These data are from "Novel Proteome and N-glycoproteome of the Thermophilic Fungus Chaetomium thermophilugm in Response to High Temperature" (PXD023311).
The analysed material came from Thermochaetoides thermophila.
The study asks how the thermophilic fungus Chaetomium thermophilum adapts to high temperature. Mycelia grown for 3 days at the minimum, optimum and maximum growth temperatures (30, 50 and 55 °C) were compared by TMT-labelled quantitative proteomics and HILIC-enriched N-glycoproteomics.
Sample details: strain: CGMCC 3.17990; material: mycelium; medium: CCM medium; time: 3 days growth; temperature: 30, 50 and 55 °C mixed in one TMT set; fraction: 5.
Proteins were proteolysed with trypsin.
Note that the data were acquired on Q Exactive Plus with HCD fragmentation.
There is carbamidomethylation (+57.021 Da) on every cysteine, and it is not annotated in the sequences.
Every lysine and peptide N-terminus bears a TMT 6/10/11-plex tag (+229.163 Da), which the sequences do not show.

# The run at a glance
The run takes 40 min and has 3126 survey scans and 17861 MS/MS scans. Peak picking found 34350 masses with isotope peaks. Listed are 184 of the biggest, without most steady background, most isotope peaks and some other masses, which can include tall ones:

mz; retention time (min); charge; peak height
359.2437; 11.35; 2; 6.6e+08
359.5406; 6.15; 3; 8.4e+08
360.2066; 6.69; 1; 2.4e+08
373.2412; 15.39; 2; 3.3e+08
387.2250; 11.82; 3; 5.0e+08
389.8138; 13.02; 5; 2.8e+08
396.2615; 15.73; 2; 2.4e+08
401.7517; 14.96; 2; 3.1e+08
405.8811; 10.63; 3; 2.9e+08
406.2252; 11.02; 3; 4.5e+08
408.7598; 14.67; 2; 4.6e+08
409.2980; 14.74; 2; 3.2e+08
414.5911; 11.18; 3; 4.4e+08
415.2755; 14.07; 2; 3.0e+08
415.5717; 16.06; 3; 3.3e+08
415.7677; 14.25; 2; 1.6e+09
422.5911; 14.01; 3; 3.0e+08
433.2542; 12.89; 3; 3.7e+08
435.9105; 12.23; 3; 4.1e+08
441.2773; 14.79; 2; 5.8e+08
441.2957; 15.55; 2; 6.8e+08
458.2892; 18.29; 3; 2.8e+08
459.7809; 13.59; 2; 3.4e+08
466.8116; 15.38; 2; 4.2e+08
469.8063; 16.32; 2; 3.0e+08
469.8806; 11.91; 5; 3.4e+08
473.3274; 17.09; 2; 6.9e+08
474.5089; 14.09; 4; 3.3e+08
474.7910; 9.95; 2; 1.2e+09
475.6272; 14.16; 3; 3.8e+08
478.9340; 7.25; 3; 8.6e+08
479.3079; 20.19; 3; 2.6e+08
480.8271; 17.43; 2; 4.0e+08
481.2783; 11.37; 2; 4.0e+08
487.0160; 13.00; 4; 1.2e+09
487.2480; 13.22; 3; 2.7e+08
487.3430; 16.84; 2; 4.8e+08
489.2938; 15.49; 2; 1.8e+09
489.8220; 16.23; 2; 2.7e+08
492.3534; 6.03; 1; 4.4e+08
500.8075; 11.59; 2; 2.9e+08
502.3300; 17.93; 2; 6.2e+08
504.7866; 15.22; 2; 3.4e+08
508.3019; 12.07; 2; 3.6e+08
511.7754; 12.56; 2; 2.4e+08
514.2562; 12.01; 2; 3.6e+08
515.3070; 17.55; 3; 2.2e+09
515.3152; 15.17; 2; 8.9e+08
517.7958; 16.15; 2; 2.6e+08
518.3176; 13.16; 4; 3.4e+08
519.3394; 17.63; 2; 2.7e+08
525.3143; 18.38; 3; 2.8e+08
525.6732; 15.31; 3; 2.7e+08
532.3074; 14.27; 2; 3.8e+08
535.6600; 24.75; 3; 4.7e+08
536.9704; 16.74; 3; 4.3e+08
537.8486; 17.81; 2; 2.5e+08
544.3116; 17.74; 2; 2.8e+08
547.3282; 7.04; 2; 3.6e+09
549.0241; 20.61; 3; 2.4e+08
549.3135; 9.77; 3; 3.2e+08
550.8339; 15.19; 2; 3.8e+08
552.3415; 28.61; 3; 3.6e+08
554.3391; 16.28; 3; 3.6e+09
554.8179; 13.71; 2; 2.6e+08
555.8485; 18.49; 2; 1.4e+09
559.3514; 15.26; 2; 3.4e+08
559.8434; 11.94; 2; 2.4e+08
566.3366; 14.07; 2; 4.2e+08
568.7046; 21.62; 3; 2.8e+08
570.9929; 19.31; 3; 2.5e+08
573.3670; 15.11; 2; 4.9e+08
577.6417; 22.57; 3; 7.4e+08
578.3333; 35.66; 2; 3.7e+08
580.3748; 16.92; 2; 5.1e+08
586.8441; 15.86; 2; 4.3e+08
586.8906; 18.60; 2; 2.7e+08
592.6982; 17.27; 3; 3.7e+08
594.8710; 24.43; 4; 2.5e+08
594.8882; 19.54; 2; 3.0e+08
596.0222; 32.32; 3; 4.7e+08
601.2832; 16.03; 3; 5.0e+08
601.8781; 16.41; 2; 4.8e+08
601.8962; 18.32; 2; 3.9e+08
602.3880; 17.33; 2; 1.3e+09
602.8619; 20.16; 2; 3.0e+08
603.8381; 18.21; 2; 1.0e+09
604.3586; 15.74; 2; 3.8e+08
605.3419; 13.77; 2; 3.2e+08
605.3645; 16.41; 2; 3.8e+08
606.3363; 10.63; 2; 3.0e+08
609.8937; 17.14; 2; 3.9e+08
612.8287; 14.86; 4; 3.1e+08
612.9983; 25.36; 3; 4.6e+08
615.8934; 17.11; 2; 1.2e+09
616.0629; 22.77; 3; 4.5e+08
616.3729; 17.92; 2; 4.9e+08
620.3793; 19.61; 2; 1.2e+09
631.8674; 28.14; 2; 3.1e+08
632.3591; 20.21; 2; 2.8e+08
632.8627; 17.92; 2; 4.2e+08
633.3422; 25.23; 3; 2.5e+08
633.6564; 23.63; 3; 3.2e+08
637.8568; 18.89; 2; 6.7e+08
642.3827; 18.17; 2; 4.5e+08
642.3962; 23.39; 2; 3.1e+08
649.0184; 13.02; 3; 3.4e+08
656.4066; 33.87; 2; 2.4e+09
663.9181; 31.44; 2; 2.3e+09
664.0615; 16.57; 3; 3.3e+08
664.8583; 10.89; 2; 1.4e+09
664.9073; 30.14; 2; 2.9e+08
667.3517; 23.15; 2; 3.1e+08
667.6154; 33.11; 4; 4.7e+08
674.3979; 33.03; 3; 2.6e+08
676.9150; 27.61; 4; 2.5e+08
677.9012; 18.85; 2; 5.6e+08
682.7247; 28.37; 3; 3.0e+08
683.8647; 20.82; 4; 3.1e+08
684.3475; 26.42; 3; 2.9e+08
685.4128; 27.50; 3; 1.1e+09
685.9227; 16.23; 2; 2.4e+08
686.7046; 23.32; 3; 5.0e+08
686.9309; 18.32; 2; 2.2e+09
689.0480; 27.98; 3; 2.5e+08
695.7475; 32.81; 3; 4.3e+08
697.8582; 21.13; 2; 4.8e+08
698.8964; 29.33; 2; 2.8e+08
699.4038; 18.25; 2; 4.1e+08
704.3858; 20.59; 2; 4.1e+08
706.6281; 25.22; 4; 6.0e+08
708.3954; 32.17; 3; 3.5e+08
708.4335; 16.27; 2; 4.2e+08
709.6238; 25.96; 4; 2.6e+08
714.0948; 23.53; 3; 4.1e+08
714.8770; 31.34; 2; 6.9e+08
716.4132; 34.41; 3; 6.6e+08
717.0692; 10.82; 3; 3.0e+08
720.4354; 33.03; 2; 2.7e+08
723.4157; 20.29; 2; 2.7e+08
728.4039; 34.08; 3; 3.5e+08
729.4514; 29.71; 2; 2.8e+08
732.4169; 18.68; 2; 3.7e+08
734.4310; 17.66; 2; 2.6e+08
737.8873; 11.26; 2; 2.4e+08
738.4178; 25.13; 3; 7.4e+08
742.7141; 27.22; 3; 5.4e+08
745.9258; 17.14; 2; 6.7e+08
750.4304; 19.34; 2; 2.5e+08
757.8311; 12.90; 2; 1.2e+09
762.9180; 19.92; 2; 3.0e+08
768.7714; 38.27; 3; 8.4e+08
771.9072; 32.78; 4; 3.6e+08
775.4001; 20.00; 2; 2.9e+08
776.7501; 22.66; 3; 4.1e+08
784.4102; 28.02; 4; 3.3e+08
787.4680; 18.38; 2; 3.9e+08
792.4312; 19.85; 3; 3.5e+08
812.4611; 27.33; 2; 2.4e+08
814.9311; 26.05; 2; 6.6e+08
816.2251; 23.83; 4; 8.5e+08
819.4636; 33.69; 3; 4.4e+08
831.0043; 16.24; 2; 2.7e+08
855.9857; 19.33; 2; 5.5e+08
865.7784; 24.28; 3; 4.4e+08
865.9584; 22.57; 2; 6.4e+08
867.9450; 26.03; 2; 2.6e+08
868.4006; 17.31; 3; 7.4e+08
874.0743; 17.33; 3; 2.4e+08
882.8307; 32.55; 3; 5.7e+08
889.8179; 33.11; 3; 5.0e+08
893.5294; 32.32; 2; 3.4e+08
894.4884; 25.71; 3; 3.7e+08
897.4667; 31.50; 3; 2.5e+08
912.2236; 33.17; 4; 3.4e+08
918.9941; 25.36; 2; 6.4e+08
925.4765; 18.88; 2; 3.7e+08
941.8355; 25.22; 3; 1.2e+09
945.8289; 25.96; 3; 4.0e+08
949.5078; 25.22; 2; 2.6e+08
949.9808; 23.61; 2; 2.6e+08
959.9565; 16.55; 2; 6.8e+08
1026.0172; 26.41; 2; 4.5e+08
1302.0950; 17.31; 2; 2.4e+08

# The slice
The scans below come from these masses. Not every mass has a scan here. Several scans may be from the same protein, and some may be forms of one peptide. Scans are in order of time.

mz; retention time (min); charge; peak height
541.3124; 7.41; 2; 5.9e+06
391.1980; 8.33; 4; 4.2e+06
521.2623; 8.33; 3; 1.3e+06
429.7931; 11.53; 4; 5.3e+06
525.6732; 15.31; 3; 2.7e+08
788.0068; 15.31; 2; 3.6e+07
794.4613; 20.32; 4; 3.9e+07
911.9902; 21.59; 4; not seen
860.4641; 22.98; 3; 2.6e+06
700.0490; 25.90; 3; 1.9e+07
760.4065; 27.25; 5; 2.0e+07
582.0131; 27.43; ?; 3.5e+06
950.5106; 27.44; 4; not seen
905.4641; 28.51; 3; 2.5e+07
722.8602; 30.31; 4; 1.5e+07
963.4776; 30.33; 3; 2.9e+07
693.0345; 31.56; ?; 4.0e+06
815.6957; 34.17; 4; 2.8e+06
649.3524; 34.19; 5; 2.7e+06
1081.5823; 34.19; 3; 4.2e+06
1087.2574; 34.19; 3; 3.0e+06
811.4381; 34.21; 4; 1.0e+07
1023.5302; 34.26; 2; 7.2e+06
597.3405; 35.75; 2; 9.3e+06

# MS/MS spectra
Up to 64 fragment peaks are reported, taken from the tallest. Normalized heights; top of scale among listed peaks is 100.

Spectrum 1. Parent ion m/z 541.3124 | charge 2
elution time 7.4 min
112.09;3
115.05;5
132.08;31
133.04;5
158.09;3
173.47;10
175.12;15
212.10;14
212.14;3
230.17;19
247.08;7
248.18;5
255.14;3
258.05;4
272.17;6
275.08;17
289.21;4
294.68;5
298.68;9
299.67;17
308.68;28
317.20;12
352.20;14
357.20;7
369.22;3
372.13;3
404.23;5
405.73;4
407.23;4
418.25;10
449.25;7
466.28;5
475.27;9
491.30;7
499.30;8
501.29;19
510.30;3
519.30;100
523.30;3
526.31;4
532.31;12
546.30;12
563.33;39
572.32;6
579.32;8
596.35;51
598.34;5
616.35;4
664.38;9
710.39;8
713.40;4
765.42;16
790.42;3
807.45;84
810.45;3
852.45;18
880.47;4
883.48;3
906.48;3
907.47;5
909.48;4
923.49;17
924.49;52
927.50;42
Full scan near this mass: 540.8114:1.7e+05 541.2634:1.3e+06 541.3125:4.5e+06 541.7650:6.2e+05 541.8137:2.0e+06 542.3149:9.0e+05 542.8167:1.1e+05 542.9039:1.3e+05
Candidate: STTPPPPR (99%)
Annotated peaks: 175.12 y1, 272.17 y2, 369.22 y3, 466.28 y4, 563.33 y5, 664.38 y6, 765.42 y7, 317.20 b1, 418.25 b2, 519.30 b3, 616.35 b4, 713.40 b5, 810.45 b6, 158.09 y1-NH3, 255.14 y2-NH3, 352.20 y3-NH3, 449.25 y4-NH3, 546.30 y5-NH3, 501.29 b3-H2O, 598.34 b4-H2O, 289.21 a1, 491.30 a3, 532.31 precursor-H2O++, 112.09 immonium R-NH3, 230.17 intact tag

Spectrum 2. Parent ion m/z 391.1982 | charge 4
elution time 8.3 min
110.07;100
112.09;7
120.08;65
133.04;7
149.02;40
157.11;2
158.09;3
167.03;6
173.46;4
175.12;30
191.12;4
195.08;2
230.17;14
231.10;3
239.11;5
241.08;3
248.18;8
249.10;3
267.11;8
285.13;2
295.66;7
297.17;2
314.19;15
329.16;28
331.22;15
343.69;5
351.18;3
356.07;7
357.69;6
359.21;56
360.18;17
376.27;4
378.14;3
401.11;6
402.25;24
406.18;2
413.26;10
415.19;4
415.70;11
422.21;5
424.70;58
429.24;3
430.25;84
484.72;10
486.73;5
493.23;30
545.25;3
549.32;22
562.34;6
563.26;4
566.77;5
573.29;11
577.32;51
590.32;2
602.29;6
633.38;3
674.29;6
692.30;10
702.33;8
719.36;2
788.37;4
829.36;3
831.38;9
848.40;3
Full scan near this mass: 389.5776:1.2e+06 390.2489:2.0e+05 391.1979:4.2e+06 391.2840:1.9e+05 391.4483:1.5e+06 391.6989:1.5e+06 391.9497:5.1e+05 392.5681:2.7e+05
Candidate: EAFHEECVRR (99%)
Annotated peaks: 175.12 y1, 331.22 y2, 590.32 y4, 295.66 y4++, 719.36 y5, 360.18 y5++, 848.40 y6, 424.70 y6++, 493.23 y7++, 329.16 y7+++, 566.77 y8++, 602.29 y9++, 359.21 b1, 430.25 b2, 577.32 b3, 357.69 b4++, 422.21 b5++, 486.73 b6++, 157.11 y1-H2O, 158.09 y1-NH3, 314.19 y2-NH3, 413.26 y3-NH3, 573.29 y4-NH3, 702.33 y5-NH3, 351.18 y5-H2O++, 831.38 y6-NH3, 415.70 y6-H2O++, 484.72 y7-NH3++, 402.25 a2, 549.32 a3, 239.11 int HE-CO, 249.10 int HE-H2O, 267.11 int HE, 285.13 int FH, 545.25 int ECVR, 110.07 immonium H, 112.09 immonium R-NH3, 120.08 immonium F, 133.04 immonium C(cam), 230.17 intact tag

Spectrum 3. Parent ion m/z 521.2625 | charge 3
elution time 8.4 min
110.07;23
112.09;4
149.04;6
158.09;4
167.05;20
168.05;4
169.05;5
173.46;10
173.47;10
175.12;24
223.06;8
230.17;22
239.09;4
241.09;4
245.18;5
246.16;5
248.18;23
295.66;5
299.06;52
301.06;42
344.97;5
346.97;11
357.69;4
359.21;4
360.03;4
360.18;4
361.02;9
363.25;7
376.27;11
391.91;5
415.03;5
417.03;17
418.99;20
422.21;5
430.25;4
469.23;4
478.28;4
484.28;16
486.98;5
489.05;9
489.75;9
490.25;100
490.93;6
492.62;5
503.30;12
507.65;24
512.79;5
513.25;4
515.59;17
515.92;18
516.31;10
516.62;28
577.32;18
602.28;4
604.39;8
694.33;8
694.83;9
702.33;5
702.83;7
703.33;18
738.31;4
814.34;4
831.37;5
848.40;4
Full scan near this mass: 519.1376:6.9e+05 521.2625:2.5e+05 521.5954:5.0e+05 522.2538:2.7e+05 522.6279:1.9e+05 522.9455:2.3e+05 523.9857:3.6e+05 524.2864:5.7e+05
Same neutral mass as scan 2, at another charge and at about the same time. The peaks in common include that scan's b3, b4++, b5++, y1, y4++, y5++, y6 and y9++.
Candidate: EAFHEECVRR (99%)
Annotated peaks: 175.12 y1, 295.66 y4++, 360.18 y5++, 848.40 y6, 602.28 y9++, 359.21 b1, 430.25 b2, 577.32 b3, 357.69 b4++, 422.21 b5++, 694.33 b9++, 158.09 y1-NH3, 702.33 y5-NH3, 831.37 y6-NH3, 515.59 precursor-NH3+++, 110.07 immonium H, 112.09 immonium R-NH3, 230.17 intact tag, 515.92 precursor-NH3+++ iso1, 694.83 b9++ iso1

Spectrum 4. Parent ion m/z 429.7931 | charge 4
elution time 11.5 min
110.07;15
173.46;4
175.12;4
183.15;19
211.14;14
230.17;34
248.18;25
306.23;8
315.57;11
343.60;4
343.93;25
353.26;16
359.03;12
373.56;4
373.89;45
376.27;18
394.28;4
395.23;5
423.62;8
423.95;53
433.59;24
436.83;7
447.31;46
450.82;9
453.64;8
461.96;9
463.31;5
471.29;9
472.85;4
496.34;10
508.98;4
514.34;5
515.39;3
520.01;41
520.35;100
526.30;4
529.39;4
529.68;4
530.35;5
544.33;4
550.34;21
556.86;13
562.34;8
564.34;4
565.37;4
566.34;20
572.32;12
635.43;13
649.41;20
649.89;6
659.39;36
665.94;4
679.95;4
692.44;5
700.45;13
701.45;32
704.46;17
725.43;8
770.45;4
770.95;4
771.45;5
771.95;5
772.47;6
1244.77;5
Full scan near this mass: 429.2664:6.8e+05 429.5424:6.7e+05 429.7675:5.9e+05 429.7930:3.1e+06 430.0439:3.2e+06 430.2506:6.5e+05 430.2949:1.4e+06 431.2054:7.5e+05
Candidate: KKLPDAK (99%)
Annotated peaks: 376.27 y1, 447.31 y2, 562.34 y3, 659.39 y4, 772.47 y5, 565.37 y6++, 472.85 b2++, 315.57 b2+++, 529.39 b3++, 353.26 b3+++, 635.43 b5++, 423.95 b5+++, 544.33 y3-H2O, 230.17 intact tag

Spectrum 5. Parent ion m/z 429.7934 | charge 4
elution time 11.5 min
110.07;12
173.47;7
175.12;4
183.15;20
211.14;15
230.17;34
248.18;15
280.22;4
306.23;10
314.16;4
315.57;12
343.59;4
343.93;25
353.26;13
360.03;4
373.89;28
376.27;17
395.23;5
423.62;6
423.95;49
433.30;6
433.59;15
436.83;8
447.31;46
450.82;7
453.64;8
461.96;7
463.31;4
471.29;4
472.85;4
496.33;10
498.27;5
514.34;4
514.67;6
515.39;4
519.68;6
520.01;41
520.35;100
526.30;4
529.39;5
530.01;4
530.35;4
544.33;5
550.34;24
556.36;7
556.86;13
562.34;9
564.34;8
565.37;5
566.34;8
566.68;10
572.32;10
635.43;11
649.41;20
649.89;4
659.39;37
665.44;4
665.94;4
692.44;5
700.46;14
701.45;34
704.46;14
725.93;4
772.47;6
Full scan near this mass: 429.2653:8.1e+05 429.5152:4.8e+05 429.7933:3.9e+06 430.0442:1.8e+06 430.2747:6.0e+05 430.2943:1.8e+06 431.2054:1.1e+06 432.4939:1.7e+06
The same precursor as scan 4 and at about the same time. Shared peaks include that scan's b5++, b5+++, y1, y2, y3, y4, y5 and y6++.
Candidate: KKLPDAK (99%)
Annotated peaks: 376.27 y1, 447.31 y2, 562.34 y3, 659.39 y4, 772.47 y5, 565.37 y6++, 472.85 b2++, 315.57 b2+++, 529.39 b3++, 353.26 b3+++, 635.43 b5++, 423.95 b5+++, 544.33 y3-H2O, 556.36 y6-H2O++, 230.17 intact tag

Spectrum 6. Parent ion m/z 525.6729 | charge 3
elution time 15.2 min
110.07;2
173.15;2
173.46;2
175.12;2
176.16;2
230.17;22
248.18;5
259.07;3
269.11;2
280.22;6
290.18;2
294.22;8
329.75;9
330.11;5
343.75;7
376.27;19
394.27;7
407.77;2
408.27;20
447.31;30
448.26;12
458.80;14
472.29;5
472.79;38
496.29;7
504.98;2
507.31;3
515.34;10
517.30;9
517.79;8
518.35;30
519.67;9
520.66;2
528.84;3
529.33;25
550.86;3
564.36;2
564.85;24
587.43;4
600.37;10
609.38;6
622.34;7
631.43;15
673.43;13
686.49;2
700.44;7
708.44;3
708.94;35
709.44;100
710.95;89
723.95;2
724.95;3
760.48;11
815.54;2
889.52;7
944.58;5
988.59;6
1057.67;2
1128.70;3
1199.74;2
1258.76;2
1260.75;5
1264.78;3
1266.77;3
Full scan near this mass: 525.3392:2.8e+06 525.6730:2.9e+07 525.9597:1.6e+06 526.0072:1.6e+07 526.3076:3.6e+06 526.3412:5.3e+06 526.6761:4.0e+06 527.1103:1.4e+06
Candidate: KVEELAAK (99%)
Annotated peaks: 376.27 y1, 447.31 y2, 518.35 y3, 631.43 y4, 760.48 y5, 889.52 y6, 988.59 y7, 587.43 b1, 294.22 b1++, 686.49 b2, 343.75 b2++, 815.54 b3, 408.27 b3++, 944.58 b4, 472.79 b4++, 1057.67 b5, 529.33 b5++, 1128.70 b6, 564.85 b6++, 1199.74 b7, 600.37 b7++, 519.67 precursor-H2O+++, 230.17 intact tag

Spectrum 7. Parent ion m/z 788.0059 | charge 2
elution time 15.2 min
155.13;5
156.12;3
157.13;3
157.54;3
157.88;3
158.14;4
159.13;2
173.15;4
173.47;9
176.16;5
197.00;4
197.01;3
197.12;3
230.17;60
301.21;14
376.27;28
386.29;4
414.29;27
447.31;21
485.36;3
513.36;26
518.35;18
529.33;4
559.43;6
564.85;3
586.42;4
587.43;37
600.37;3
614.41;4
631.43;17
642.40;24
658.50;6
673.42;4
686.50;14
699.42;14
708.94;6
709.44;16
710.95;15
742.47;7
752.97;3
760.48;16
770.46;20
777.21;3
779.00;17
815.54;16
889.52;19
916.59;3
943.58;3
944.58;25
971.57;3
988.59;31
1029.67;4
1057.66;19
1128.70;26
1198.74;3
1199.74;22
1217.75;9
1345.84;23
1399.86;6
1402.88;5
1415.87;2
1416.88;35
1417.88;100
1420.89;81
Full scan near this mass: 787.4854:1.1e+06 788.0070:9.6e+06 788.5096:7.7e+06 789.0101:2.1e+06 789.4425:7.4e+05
Same neutral mass as scan 6, at another charge and at about the same time. Recurring here: scan 6's b7++, y1, y2, y3, y4, y5, y6 and y7.
Candidate: KVEELAAK (99%)
Annotated peaks: 376.27 y1, 447.31 y2, 518.35 y3, 631.43 y4, 760.48 y5, 889.52 y6, 988.59 y7, 587.43 b1, 686.50 b2, 815.54 b3, 944.58 b4, 1057.66 b5, 529.33 b5++, 1128.70 b6, 564.85 b6++, 1199.74 b7, 600.37 b7++, 614.41 y4-NH3, 742.47 y5-H2O, 559.43 a1, 658.50 a2, 916.59 a4, 1029.67 a5, 779.00 precursor-H2O++, 230.17 intact tag

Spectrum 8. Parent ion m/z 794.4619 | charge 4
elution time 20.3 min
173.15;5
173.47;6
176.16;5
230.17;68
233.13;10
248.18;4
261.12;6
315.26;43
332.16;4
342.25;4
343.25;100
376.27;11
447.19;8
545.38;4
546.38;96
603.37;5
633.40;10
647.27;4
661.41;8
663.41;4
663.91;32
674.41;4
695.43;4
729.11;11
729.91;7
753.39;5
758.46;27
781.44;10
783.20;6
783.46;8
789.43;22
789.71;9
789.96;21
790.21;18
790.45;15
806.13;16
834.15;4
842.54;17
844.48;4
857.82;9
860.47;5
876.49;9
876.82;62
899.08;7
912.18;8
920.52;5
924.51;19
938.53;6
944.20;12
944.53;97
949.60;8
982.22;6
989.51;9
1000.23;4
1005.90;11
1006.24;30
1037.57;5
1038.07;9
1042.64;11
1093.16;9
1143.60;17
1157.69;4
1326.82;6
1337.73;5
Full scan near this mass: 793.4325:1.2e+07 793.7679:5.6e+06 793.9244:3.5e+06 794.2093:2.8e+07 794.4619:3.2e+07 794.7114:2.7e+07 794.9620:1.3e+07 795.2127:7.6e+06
Candidate: IPYADAETGETIKPNKPN(deam)GIK selected as M+1 (90%)
Annotated peaks: 376.27 y1, 546.38 y3, 661.41 y4, 758.46 y5, 1326.82 y8, 663.91 y8++, 842.54 y9++, 899.08 y10++, 949.60 y11++, 633.40 y11+++, 1042.64 y13++, 695.43 y13+++, 1093.16 y14++, 729.11 y14+++, 1157.69 y15++, 834.15 y17+++, 857.82 y18+++, 912.18 y19+++, 944.53 y20+++, 343.25 b1, 603.37 b3, 674.41 b4, 789.43 b5, 860.47 b6, 989.51 b7, 924.51 b13++, 806.13 b16+++, 876.82 b18+++, 315.26 a1, 789.71 precursor-H2O++++, 789.96 precursor-NH3++++, 233.13 int PY-CO, 261.12 int PY, 332.16 int PYA, 447.19 int PYAD, 647.27 int PYADAE, 781.44 int PNKPN(deam), 230.17 intact tag, 790.21 precursor-NH3++++ iso1

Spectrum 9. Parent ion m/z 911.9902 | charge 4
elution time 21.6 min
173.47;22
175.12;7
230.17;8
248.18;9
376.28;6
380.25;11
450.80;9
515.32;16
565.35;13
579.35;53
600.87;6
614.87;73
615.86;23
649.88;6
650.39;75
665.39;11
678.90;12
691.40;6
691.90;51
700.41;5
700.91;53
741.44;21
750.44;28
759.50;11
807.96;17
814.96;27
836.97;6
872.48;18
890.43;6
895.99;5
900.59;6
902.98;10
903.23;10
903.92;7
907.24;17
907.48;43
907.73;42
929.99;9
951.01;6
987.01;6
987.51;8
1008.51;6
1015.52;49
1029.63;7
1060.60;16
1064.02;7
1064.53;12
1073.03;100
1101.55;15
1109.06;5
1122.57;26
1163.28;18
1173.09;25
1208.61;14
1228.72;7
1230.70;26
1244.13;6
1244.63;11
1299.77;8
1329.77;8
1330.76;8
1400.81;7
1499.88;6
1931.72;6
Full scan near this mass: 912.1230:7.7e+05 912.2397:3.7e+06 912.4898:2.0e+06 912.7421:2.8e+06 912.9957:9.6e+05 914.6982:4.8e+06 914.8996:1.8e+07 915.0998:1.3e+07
Candidate: KLAEEQAATVN(deam)GNDDEGLVGIGEDNKLR selected as M+1 (90%)
Annotated peaks: 175.12 y1, 759.50 y4, 380.25 y4++, 1060.60 y7, 1230.70 y9, 615.86 y9++, 1329.77 y10, 665.39 y10++, 814.96 y13++, 872.48 y14++, 929.99 y15++, 987.01 y16++, 1015.52 y17++, 1122.57 y19++, 1173.09 y20++, 1208.61 y21++, 1244.13 y22++, 900.59 b4, 450.80 b4++, 1029.63 b5, 515.32 b5++, 579.35 b6++, 1228.72 b7, 614.87 b7++, 1299.77 b8, 650.39 b8++, 1400.81 b9, 700.91 b9++, 1499.88 b10, 750.44 b10++, 807.96 b11++, 951.01 b14++, 1008.51 b15++, 1073.03 b16++, 1101.55 b17++, 691.90 b9-H2O++, 741.44 b10-H2O++, 1064.02 b16-H2O++, 1064.53 b16-NH3++, 907.24 precursor-H2O++++, 907.48 precursor-NH3++++, 230.17 intact tag, 907.73 precursor-NH3++++ iso1, 987.51 y16++ iso1, 1244.63 y22++ iso1, 1330.76 y10 iso1

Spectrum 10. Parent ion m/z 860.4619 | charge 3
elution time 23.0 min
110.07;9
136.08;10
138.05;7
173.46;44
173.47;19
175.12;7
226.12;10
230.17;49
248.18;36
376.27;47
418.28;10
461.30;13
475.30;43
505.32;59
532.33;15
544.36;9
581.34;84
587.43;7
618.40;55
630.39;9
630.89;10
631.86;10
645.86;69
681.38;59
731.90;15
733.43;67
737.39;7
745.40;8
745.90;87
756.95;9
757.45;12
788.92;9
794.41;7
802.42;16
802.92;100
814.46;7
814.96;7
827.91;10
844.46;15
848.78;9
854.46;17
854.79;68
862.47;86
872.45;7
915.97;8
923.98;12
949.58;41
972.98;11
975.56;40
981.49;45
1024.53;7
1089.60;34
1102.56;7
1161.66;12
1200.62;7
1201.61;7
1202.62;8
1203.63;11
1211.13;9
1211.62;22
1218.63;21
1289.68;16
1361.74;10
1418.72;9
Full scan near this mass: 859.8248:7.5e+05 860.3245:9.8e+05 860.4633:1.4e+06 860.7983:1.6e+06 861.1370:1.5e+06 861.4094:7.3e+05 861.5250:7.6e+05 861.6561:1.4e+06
Candidate: KTFNPDEAENLEDIEK (99%)
Annotated peaks: 376.27 y1, 505.32 y2, 618.40 y3, 733.43 y4, 862.47 y5, 975.56 y6, 1089.60 y7, 1218.63 y8, 1289.68 y9, 1418.72 y10, 587.43 b1, 418.28 b3++, 949.58 b4, 475.30 b4++, 1161.66 b6, 581.34 b6++, 645.86 b7++, 1361.74 b8, 681.38 b8++, 745.90 b9++, 802.92 b10++, 923.98 b12++, 981.49 b13++, 1102.56 b15++, 844.46 y5-H2O, 1200.62 y8-H2O, 1201.61 y8-NH3, 794.41 b10-NH3++, 972.98 b13-NH3++, 854.46 precursor-H2O+++, 854.79 precursor-NH3+++, 230.17 intact tag, 1202.62 y8-NH3 iso1, 1203.63 y8-NH3 iso2

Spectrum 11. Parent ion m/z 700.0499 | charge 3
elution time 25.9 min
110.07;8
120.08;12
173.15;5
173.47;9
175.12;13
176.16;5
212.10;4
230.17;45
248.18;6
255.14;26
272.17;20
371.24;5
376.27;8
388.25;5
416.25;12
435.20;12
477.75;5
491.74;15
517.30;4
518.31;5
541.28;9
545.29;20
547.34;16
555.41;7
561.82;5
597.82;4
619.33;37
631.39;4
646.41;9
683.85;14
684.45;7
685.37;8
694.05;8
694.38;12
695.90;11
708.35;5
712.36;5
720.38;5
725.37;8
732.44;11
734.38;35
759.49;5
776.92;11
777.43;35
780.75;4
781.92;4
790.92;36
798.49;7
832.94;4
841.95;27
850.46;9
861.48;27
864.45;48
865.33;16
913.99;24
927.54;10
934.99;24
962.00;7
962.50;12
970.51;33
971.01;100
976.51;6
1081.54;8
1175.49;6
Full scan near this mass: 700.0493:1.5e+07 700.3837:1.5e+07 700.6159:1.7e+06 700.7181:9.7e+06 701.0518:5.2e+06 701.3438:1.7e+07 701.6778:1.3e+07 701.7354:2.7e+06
Candidate: WEYGKDETIFVPR (99%)
Annotated peaks: 175.12 y1, 272.17 y2, 371.24 y3, 518.31 y4, 631.39 y5, 732.44 y6, 861.48 y7, 976.51 y8, 695.90 y10++, 777.43 y11++, 841.95 y12++, 416.25 b1, 545.29 b2, 708.35 b3, 561.82 b5++, 619.33 b6++, 683.85 b7++, 734.38 b8++, 790.92 b9++, 864.45 b10++, 913.99 b11++, 255.14 y2-NH3, 832.94 y12-H2O++, 725.37 b8-H2O++, 781.92 b9-H2O++, 388.25 a1, 517.30 a2, 694.05 precursor-H2O+++, 694.38 precursor-NH3+++, 120.08 immonium F, 230.17 intact tag
Likely co-fragmented peptide: DHADSNIVIM(ox)LVGNK (3+, m/z 700.72): 376.27 y1, 547.34 y3, 646.41 y4, 759.49 y5, 1081.54 b8

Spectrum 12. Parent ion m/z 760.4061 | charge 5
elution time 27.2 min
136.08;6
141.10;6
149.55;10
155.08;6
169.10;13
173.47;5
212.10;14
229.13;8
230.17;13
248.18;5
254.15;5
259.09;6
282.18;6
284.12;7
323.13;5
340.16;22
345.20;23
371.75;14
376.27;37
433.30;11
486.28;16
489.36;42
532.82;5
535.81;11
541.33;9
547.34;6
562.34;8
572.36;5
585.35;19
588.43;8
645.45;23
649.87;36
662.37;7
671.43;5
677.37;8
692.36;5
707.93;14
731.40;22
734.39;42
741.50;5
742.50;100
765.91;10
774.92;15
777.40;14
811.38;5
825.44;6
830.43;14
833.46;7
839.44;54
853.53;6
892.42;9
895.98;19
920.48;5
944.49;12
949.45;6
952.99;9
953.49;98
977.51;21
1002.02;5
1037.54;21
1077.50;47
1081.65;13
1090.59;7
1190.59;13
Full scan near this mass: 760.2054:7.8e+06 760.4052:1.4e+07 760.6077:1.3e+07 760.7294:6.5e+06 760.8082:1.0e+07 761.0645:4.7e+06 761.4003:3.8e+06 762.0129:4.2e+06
Candidate: N(deam)GKPDVVEYSEIDPAIAAEEEPNQPGVLK selected as M+1 (90%)
Annotated peaks: 376.27 y1, 489.36 y2, 588.43 y3, 645.45 y4, 742.50 y5, 371.75 y5++, 1081.65 y8, 541.33 y8++, 345.20 b1, 486.28 b5++, 535.81 b6++, 585.35 b7++, 649.87 b8++, 731.40 b9++, 774.92 b10++, 839.44 b11++, 895.98 b12++, 953.49 b13++, 1002.02 b14++, 1037.54 b15++, 853.53 y6-NH3, 532.82 y8-NH3++, 765.91 b10-H2O++, 830.43 b11-H2O++, 944.49 b13-H2O++, 141.10 int PA-CO, 155.08 int PG, 169.10 int PA, 212.10 int PN, 254.15 int PGV, 259.09 int EE, 282.18 int PAI, 284.12 int DPA, 340.16 int PNQ, 136.08 immonium Y, 230.17 intact tag

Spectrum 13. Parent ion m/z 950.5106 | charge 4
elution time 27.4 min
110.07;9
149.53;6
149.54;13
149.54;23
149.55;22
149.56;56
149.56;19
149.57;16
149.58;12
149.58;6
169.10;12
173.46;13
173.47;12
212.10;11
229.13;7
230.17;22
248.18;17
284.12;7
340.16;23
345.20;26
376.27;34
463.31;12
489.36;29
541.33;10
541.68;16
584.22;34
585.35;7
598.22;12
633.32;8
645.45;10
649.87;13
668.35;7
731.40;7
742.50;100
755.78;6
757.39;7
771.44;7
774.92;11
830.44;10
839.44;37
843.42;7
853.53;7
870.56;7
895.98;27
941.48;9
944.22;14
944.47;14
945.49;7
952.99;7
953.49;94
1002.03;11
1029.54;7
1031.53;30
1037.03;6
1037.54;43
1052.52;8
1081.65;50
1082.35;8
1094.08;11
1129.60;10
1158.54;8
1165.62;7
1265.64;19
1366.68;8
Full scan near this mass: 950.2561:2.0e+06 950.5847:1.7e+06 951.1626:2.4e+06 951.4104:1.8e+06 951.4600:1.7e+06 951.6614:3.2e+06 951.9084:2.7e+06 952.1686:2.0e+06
Candidate: N(deam)GKPDVVEYSEIDPAIAAEEEPNQPGVLK selected as M+2 (90%)
Annotated peaks: 376.27 y1, 489.36 y2, 645.45 y4, 742.50 y5, 870.56 y6, 1081.65 y8, 541.33 y8++, 345.20 b1, 585.35 b7++, 649.87 b8++, 731.40 b9++, 774.92 b10++, 839.44 b11++, 895.98 b12++, 953.49 b13++, 1002.03 b14++, 1037.54 b15++, 1094.08 b16++, 1129.60 b17++, 853.53 y6-NH3, 830.44 b11-H2O++, 169.10 int PA, 212.10 int PN, 284.12 int DPA, 340.16 int PNQ, 230.17 intact tag

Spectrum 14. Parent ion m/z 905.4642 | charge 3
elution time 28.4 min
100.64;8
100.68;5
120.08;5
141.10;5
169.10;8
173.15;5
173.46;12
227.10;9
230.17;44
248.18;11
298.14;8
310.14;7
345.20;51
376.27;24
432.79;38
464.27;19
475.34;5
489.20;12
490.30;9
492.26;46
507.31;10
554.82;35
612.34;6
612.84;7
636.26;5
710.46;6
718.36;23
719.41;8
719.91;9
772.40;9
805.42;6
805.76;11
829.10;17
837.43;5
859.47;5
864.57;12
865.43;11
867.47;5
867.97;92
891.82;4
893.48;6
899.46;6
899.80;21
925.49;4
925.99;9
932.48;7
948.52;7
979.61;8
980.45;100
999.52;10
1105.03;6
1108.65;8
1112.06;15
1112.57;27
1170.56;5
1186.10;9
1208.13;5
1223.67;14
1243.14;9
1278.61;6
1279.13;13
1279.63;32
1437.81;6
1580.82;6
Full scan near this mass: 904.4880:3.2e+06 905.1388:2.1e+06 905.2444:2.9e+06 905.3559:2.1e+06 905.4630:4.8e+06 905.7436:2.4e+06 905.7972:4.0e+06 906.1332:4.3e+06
Candidate: DFPEFDPAETIDEDKMK (99%)
Annotated peaks: 376.27 y1, 507.31 y2, 864.57 y3, 432.79 y3++, 979.61 y4, 490.30 y4++, 1108.65 y5, 554.82 y5++, 1223.67 y6, 612.34 y6++, 1437.81 y8, 719.41 y8++, 867.97 y11++, 925.49 y12++, 1112.06 y15++, 345.20 b1, 492.26 b2, 718.36 b4, 865.43 b5, 980.45 b6, 464.27 a2, 837.43 a5, 899.46 precursor-H2O+++, 899.80 precursor-NH3+++, 141.10 int PA-CO, 169.10 int PA, 227.10 int PE, 298.14 int PAE, 489.20 int PEFD, 120.08 immonium F, 230.17 intact tag, 612.84 y6++ iso1, 719.91 y8++ iso1, 925.99 y12++ iso1, 1112.57 y15++ iso1

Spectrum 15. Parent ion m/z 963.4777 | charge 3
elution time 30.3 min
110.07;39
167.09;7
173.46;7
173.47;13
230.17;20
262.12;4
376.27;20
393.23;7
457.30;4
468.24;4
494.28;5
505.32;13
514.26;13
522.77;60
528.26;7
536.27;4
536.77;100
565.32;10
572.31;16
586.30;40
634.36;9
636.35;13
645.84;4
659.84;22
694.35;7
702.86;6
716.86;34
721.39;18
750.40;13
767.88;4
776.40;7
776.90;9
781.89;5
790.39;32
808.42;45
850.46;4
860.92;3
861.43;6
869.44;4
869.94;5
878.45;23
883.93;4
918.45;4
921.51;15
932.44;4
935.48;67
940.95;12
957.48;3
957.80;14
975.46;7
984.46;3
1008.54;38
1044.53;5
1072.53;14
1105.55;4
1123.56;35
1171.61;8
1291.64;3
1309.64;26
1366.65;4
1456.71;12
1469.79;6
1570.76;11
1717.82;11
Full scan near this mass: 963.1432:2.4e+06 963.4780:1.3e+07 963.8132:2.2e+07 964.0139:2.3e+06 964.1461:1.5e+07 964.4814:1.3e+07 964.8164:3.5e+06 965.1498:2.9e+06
Candidate: YTAANQGHVFNFWDSLSSEEK (99%)
Annotated peaks: 376.27 y1, 505.32 y2, 634.36 y3, 721.39 y4, 808.42 y5, 921.51 y6, 1008.54 y7, 1123.56 y8, 1309.64 y9, 1456.71 y10, 1570.76 y11, 1717.82 y12, 393.23 b1, 494.28 b2, 565.32 b3, 636.35 b4, 750.40 b5, 878.45 b6, 935.48 b7, 1072.53 b8, 536.77 b8++, 1171.61 b9, 586.30 b9++, 659.84 b10++, 716.86 b11++, 790.39 b12++, 940.95 b14++, 984.46 b15++, 1105.55 y8-H2O, 1291.64 y9-H2O, 861.43 b6-NH3, 918.45 b7-NH3, 528.26 b8-NH3++, 781.89 b12-NH3++, 932.44 b14-NH3++, 975.46 b15-H2O++, 850.46 a6, 1044.53 a8, 957.48 precursor-H2O+++, 957.80 precursor-NH3+++, 262.12 int FN, 110.07 immonium H, 230.17 intact tag

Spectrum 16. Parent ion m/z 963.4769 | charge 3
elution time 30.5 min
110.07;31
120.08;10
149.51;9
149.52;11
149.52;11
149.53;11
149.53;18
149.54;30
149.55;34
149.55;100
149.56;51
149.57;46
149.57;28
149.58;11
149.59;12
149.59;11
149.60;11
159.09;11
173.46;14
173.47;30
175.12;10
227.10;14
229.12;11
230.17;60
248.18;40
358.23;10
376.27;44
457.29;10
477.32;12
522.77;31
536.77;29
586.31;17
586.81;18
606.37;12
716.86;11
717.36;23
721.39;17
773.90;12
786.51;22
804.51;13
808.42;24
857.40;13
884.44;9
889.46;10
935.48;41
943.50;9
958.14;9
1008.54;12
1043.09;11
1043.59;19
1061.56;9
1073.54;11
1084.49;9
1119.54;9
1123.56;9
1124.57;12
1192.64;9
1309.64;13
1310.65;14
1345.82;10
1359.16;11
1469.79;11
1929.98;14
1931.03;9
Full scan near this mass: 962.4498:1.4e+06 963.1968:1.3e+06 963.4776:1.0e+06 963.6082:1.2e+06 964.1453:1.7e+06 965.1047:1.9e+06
The same precursor as scan 15 and at about the same time. The peaks in common include that scan's b9++, b11++, y1, y4, y5, y7, y8 and y9.
Candidate: YTAANQGHVFNFWDSLSSEEK (99%)
Annotated peaks: 376.27 y1, 721.39 y4, 808.42 y5, 1008.54 y7, 1123.56 y8, 1309.64 y9, 935.48 b7, 536.77 b8++, 586.31 b9++, 716.86 b11++, 110.07 immonium H, 120.08 immonium F, 159.09 immonium W, 230.17 intact tag, 586.81 b9++ iso1, 1124.57 y8 iso1, 1310.65 y9 iso1

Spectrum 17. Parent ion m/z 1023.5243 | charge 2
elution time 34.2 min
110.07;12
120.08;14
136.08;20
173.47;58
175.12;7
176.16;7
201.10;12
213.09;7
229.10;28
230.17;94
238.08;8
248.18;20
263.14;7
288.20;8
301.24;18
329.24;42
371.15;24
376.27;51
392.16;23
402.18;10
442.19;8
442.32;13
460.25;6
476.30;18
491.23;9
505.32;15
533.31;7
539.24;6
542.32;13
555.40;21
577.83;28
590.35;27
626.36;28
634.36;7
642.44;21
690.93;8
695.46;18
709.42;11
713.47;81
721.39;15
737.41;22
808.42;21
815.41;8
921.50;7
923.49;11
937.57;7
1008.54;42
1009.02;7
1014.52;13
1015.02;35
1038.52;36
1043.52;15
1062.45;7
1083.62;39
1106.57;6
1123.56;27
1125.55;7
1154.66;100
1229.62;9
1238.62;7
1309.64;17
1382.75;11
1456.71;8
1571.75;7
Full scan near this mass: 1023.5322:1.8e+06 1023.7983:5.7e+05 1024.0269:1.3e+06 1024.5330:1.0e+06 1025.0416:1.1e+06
Relative to scan 16, this peptide measures about 842.37 Da lighter. The peaks in common include scan 16's y1, y4, y5, y7, y8 and y9.
Candidate: VFNFWDSLSSEEK (90%)
Annotated peaks: 376.27 y1, 505.32 y2, 634.36 y3, 721.39 y4, 808.42 y5, 921.50 y6, 1008.54 y7, 1123.56 y8, 1309.64 y9, 1456.71 y10, 329.24 b1, 476.30 b2, 590.35 b3, 737.41 b4, 923.49 b5, 1038.52 b6, 1125.55 b7, 301.24 a1, 709.42 a4, 1014.52 precursor-H2O++, 1015.02 precursor-NH3++, 120.08 immonium F, 230.17 intact tag

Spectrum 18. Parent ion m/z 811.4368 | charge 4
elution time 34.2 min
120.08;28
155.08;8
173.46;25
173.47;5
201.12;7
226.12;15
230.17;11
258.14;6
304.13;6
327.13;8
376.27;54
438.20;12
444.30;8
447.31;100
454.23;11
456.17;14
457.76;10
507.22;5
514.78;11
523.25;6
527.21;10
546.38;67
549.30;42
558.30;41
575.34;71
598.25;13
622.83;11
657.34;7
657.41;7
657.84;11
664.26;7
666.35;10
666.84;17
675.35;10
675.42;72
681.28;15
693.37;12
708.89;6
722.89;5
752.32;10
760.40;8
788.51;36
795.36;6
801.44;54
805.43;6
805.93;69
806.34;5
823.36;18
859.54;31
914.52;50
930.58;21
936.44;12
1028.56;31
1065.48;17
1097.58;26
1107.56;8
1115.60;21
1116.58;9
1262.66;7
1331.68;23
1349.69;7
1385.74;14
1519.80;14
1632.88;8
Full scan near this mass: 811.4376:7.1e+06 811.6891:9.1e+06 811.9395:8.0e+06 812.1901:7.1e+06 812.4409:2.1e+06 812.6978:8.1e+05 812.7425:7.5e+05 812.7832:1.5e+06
Candidate: TLMPELNSFSIGLPGAPDNEAALEVAK (99%)
Annotated peaks: 376.27 y1, 447.31 y2, 546.38 y3, 675.42 y4, 788.51 y5, 859.54 y6, 930.58 y7, 1385.74 y11, 693.37 y11++, 805.93 y14++, 444.30 b2, 575.34 b3, 801.44 b5, 914.52 b6, 1028.56 b7, 1115.60 b8, 1262.66 b9, 1349.69 b10, 1519.80 b12, 1632.88 b13, 657.41 y4-H2O, 1097.58 b8-H2O, 1331.68 b10-H2O, 155.08 int PG, 201.12 int SI, 226.12 int PGA, 258.14 int SIG, 327.13 int PDN, 438.20 int PGAPD, 454.23 int PELN, 456.17 int PDNE, 527.21 int PDNEA, 598.25 int PDNEAA, 120.08 immonium F, 230.17 intact tag

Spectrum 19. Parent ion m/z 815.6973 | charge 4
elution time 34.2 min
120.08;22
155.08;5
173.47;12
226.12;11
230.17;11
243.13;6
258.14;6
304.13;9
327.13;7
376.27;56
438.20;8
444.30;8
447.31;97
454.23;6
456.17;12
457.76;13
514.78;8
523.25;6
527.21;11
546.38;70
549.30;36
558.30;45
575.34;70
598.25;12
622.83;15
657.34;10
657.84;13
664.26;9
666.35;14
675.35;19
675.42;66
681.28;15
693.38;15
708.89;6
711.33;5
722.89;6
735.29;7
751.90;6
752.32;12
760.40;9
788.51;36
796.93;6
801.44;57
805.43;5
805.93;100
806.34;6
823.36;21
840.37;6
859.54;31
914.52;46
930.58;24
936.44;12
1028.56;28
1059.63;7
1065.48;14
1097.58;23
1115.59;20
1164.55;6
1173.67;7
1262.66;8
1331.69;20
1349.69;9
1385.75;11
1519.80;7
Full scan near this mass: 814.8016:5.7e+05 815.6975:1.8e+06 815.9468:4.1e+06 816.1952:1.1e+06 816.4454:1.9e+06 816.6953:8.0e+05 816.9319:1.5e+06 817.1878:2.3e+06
Candidate: TLMPELNSFSIGLP(ox)GAPDNEAALEVAK selected as M+1 (90%)
Annotated peaks: 376.27 y1, 447.31 y2, 546.38 y3, 675.42 y4, 788.51 y5, 859.54 y6, 930.58 y7, 1059.63 y8, 1173.67 y9, 1385.75 y11, 693.38 y11++, 444.30 b2, 575.34 b3, 801.44 b5, 914.52 b6, 1028.56 b7, 1115.59 b8, 1262.66 b9, 1349.69 b10, 1519.80 b12, 1097.58 b8-H2O, 1331.69 b10-H2O, 226.12 int GAP, 243.13 int EL, 258.14 int SIG, 327.13 int PDN, 454.23 int PELN, 456.17 int PDNE, 527.21 int PDNEA, 598.25 int PDNEAA, 120.08 immonium F, 230.17 intact tag

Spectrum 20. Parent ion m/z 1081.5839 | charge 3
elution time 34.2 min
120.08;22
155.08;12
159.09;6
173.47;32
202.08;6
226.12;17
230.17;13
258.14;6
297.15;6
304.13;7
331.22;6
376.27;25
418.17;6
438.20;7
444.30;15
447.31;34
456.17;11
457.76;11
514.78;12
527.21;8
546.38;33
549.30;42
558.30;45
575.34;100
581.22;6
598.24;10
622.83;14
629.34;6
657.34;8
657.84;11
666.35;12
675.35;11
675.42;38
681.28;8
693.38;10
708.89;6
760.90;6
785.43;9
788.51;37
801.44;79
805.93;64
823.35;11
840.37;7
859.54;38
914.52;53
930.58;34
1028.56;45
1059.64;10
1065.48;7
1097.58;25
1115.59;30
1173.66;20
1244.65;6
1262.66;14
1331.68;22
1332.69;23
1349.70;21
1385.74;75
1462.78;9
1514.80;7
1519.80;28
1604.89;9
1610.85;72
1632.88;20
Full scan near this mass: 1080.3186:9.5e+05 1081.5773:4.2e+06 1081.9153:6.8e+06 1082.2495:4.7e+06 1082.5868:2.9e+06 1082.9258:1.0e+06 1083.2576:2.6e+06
The same neutral mass as scan 18, at another charge and at about the same time. The peaks in common include scan 18's y3, y4, y5, y6, y7, y11, y11++ and y14++.
Candidate: TLMPELNSFSIGLPGAPDNEAALEVAK (99%)
Annotated peaks: 376.27 y1, 447.31 y2, 546.38 y3, 675.42 y4, 788.51 y5, 859.54 y6, 930.58 y7, 1173.66 y9, 1385.74 y11, 693.38 y11++, 1610.85 y14, 805.93 y14++, 331.22 b1, 444.30 b2, 575.34 b3, 801.44 b5, 914.52 b6, 1028.56 b7, 1115.59 b8, 1262.66 b9, 1349.70 b10, 1462.78 b11, 1519.80 b12, 1632.88 b13, 1097.58 b8-H2O, 1244.65 b9-H2O, 1331.68 b10-H2O, 1604.89 a13, 155.08 int PG, 202.08 int NS, 226.12 int PGA, 258.14 int SIG, 438.20 int PGAPD, 456.17 int PDNE, 527.21 int PDNEA, 598.24 int PDNEAA, 120.08 immonium F, 230.17 intact tag, 1332.69 b10-H2O iso1

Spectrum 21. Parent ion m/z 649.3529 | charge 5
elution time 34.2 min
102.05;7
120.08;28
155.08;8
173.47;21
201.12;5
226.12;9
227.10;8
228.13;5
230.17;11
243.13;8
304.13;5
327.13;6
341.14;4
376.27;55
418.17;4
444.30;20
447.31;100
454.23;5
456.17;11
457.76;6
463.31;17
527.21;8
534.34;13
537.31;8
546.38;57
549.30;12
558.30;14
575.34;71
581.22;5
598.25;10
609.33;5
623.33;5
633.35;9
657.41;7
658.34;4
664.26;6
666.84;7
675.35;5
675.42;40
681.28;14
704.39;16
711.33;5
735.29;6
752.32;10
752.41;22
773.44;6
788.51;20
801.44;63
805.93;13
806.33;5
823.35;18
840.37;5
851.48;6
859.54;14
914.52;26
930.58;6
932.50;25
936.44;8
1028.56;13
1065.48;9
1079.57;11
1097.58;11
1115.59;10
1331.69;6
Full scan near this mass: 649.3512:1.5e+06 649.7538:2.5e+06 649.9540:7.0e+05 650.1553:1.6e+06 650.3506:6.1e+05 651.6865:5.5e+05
The same neutral mass as scan 20, at another charge and at about the same time. Recurring here: scan 20's y1, y2, y3, y4, y5, y6, y7 and y14++.
Candidate: TLMPELNSFSIGLPGAPDNEAALEVAK (99%)
Annotated peaks: 376.27 y1, 447.31 y2, 546.38 y3, 675.42 y4, 788.51 y5, 859.54 y6, 930.58 y7, 805.93 y14++, 444.30 b2, 575.34 b3, 801.44 b5, 914.52 b6, 1028.56 b7, 1115.59 b8, 657.41 y4-H2O, 1097.58 b8-H2O, 1331.69 b10-H2O, 773.44 a5, 155.08 int PG, 201.12 int SI, 226.12 int PGA, 227.10 int PE, 228.13 int LN, 243.13 int EL, 327.13 int PDN, 341.14 int GAPD, 454.23 int PELN, 456.17 int PDNE, 527.21 int PDNEA, 598.25 int PDNEAA, 102.05 immonium E, 120.08 immonium F, 230.17 intact tag

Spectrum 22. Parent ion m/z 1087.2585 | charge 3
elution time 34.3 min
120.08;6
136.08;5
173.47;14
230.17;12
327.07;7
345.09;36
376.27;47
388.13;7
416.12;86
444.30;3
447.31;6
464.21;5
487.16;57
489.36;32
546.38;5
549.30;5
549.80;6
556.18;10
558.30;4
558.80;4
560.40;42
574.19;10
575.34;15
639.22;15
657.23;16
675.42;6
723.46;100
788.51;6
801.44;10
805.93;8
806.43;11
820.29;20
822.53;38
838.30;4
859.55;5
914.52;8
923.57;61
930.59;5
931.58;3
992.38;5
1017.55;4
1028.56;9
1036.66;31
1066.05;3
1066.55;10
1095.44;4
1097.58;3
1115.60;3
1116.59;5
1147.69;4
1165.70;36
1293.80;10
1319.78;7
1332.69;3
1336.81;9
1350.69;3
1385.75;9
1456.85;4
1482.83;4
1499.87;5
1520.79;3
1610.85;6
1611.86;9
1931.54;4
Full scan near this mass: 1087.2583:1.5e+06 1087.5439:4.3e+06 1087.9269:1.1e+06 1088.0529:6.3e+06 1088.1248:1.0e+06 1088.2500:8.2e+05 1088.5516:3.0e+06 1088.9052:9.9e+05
Candidate: TLMPELNSFSIGLP(ox)GAPDNEAALEVAK selected as M+1 (80%); else something else (20%)
Annotated peaks: 376.27 y1, 447.31 y2, 546.38 y3, 675.42 y4, 788.51 y5, 859.55 y6, 930.59 y7, 1385.75 y11, 444.30 b2, 575.34 b3, 801.44 b5, 914.52 b6, 1028.56 b7, 1115.60 b8, 1097.58 b8-H2O, 120.08 immonium F, 230.17 intact tag, 1116.59 b8 iso1

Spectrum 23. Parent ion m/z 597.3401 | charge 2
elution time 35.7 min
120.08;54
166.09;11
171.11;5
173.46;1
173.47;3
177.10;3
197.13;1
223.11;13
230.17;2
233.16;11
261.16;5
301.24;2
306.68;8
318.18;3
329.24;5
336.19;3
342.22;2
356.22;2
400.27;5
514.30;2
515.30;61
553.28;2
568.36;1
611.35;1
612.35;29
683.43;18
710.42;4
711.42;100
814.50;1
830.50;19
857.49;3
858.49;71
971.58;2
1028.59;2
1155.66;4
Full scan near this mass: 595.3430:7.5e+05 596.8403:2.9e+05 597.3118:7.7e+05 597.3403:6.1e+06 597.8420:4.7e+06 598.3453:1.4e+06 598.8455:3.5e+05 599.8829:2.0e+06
Candidate: VADPVFIGF (99%)
Annotated peaks: 166.09 y1, 223.11 y2, 336.19 y3, 329.24 b1, 400.27 b2, 515.30 b3, 612.35 b4, 711.42 b5, 858.49 b6, 971.58 b7, 1028.59 b8, 318.18 y3-H2O, 301.24 a1, 683.43 a5, 830.50 a6, 171.11 int IG, 197.13 int PV, 233.16 int FI-CO, 261.16 int FI, 514.30 int PVFIG, 120.08 immonium F, 230.17 intact tag

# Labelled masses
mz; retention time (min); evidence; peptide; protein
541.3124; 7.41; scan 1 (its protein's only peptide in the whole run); STTPPPPR; Sensitive to high expression protein 9, mitochondrial (G0S7P7) (rests on one peptide)
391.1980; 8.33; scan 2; EAFHEECVRR; asparagine synthase (glutamine-hydrolyzing) (G0SEB2)
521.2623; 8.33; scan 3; EAFHEECVRR; asparagine synthase (glutamine-hydrolyzing) (G0SEB2)
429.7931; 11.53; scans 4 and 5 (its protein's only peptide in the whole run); KKLPDAK; Alpha,alpha-trehalose phosphate synthase subunit-like protein (G0SC30) (rests on one peptide)
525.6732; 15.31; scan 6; KVEELAAK; UDP-N-acetylglucosamine diphosphorylase (G0SCW5)
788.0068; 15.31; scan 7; KVEELAAK; UDP-N-acetylglucosamine diphosphorylase (G0SCW5)
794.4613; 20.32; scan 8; IPYADAETGETIKPNKPN(deam)GIK selected as M+1; UDP-N-acetylglucosamine diphosphorylase (G0SCW5)
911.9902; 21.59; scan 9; KLAEEQAATVN(deam)GNDDEGLVGIGEDNKLR selected as M+1; asparagine synthase (glutamine-hydrolyzing) (G0SEB2)
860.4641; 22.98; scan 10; KTFNPDEAENLEDIEK; Protein PBDC1 homolog (G0S2Q9)
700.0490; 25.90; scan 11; WEYGKDETIFVPR; Protein PBDC1 homolog (G0S2Q9)
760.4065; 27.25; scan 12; N(deam)GKPDVVEYSEIDPAIAAEEEPNQPGVLK selected as M+1; UDP-N-acetylglucosamine diphosphorylase (G0SCW5)
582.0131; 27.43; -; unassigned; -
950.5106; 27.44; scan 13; N(deam)GKPDVVEYSEIDPAIAAEEEPNQPGVLK selected as M+2; UDP-N-acetylglucosamine diphosphorylase (G0SCW5)
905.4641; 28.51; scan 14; DFPEFDPAETIDEDKMK; Protein PBDC1 homolog (G0S2Q9)
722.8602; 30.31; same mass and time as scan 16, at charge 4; YTAANQGHVFNFWDSLSSEEK; UDP-N-acetylglucosamine diphosphorylase (G0SCW5)
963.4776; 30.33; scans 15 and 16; YTAANQGHVFNFWDSLSSEEK; UDP-N-acetylglucosamine diphosphorylase (G0SCW5)
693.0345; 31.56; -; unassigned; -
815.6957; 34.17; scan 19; TLMPELNSFSIGLP(ox)GAPDNEAALEVAK selected as M+1; asparagine synthase (glutamine-hydrolyzing) (G0SEB2)
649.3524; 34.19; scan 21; TLMPELNSFSIGLPGAPDNEAALEVAK; asparagine synthase (glutamine-hydrolyzing) (G0SEB2)
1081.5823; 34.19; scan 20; TLMPELNSFSIGLPGAPDNEAALEVAK; asparagine synthase (glutamine-hydrolyzing) (G0SEB2)
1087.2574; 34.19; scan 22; TLMPELNSFSIGLP(ox)GAPDNEAALEVAK selected as M+1 (uncertain); asparagine synthase (glutamine-hydrolyzing) (G0SEB2), if the peptide is right
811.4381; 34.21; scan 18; TLMPELNSFSIGLPGAPDNEAALEVAK; asparagine synthase (glutamine-hydrolyzing) (G0SEB2)
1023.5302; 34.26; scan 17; VFNFWDSLSSEEK; UDP-N-acetylglucosamine diphosphorylase (G0SCW5)
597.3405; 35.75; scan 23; VADPVFIGF; UDP-N-acetylglucosamine diphosphorylase (G0SCW5)

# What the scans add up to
- Scans 2, 3, 9, 18, 19, 20 and 21: 3 peptides of asparagine synthase (glutamine-hydrolyzing) (CTHT_0063130, G0SEB2, Chaetomium thermophilum). These scans cover residues 248-275, 278-304 and 383-392 of its 565 residues. Scan 22 may belong here too.
- Scans 6, 7, 8, 12, 13, 15, 16, 17 and 23: 6 peptides of UDP-N-acetylglucosamine diphosphorylase (CTHT_0058610, G0SCW5, Chaetomium thermophilum). These scans cover residues 21-41, 153-160, 267-275, 304-332 and 367-387 of its 486 residues.
- Scans 10, 11 and 14: 3 peptides of Protein PBDC1 homolog (CTHT_0018130, G0S2Q9, Chaetomium thermophilum). These scans cover residues 7-22, 63-79 and 113-125 of its 161 residues.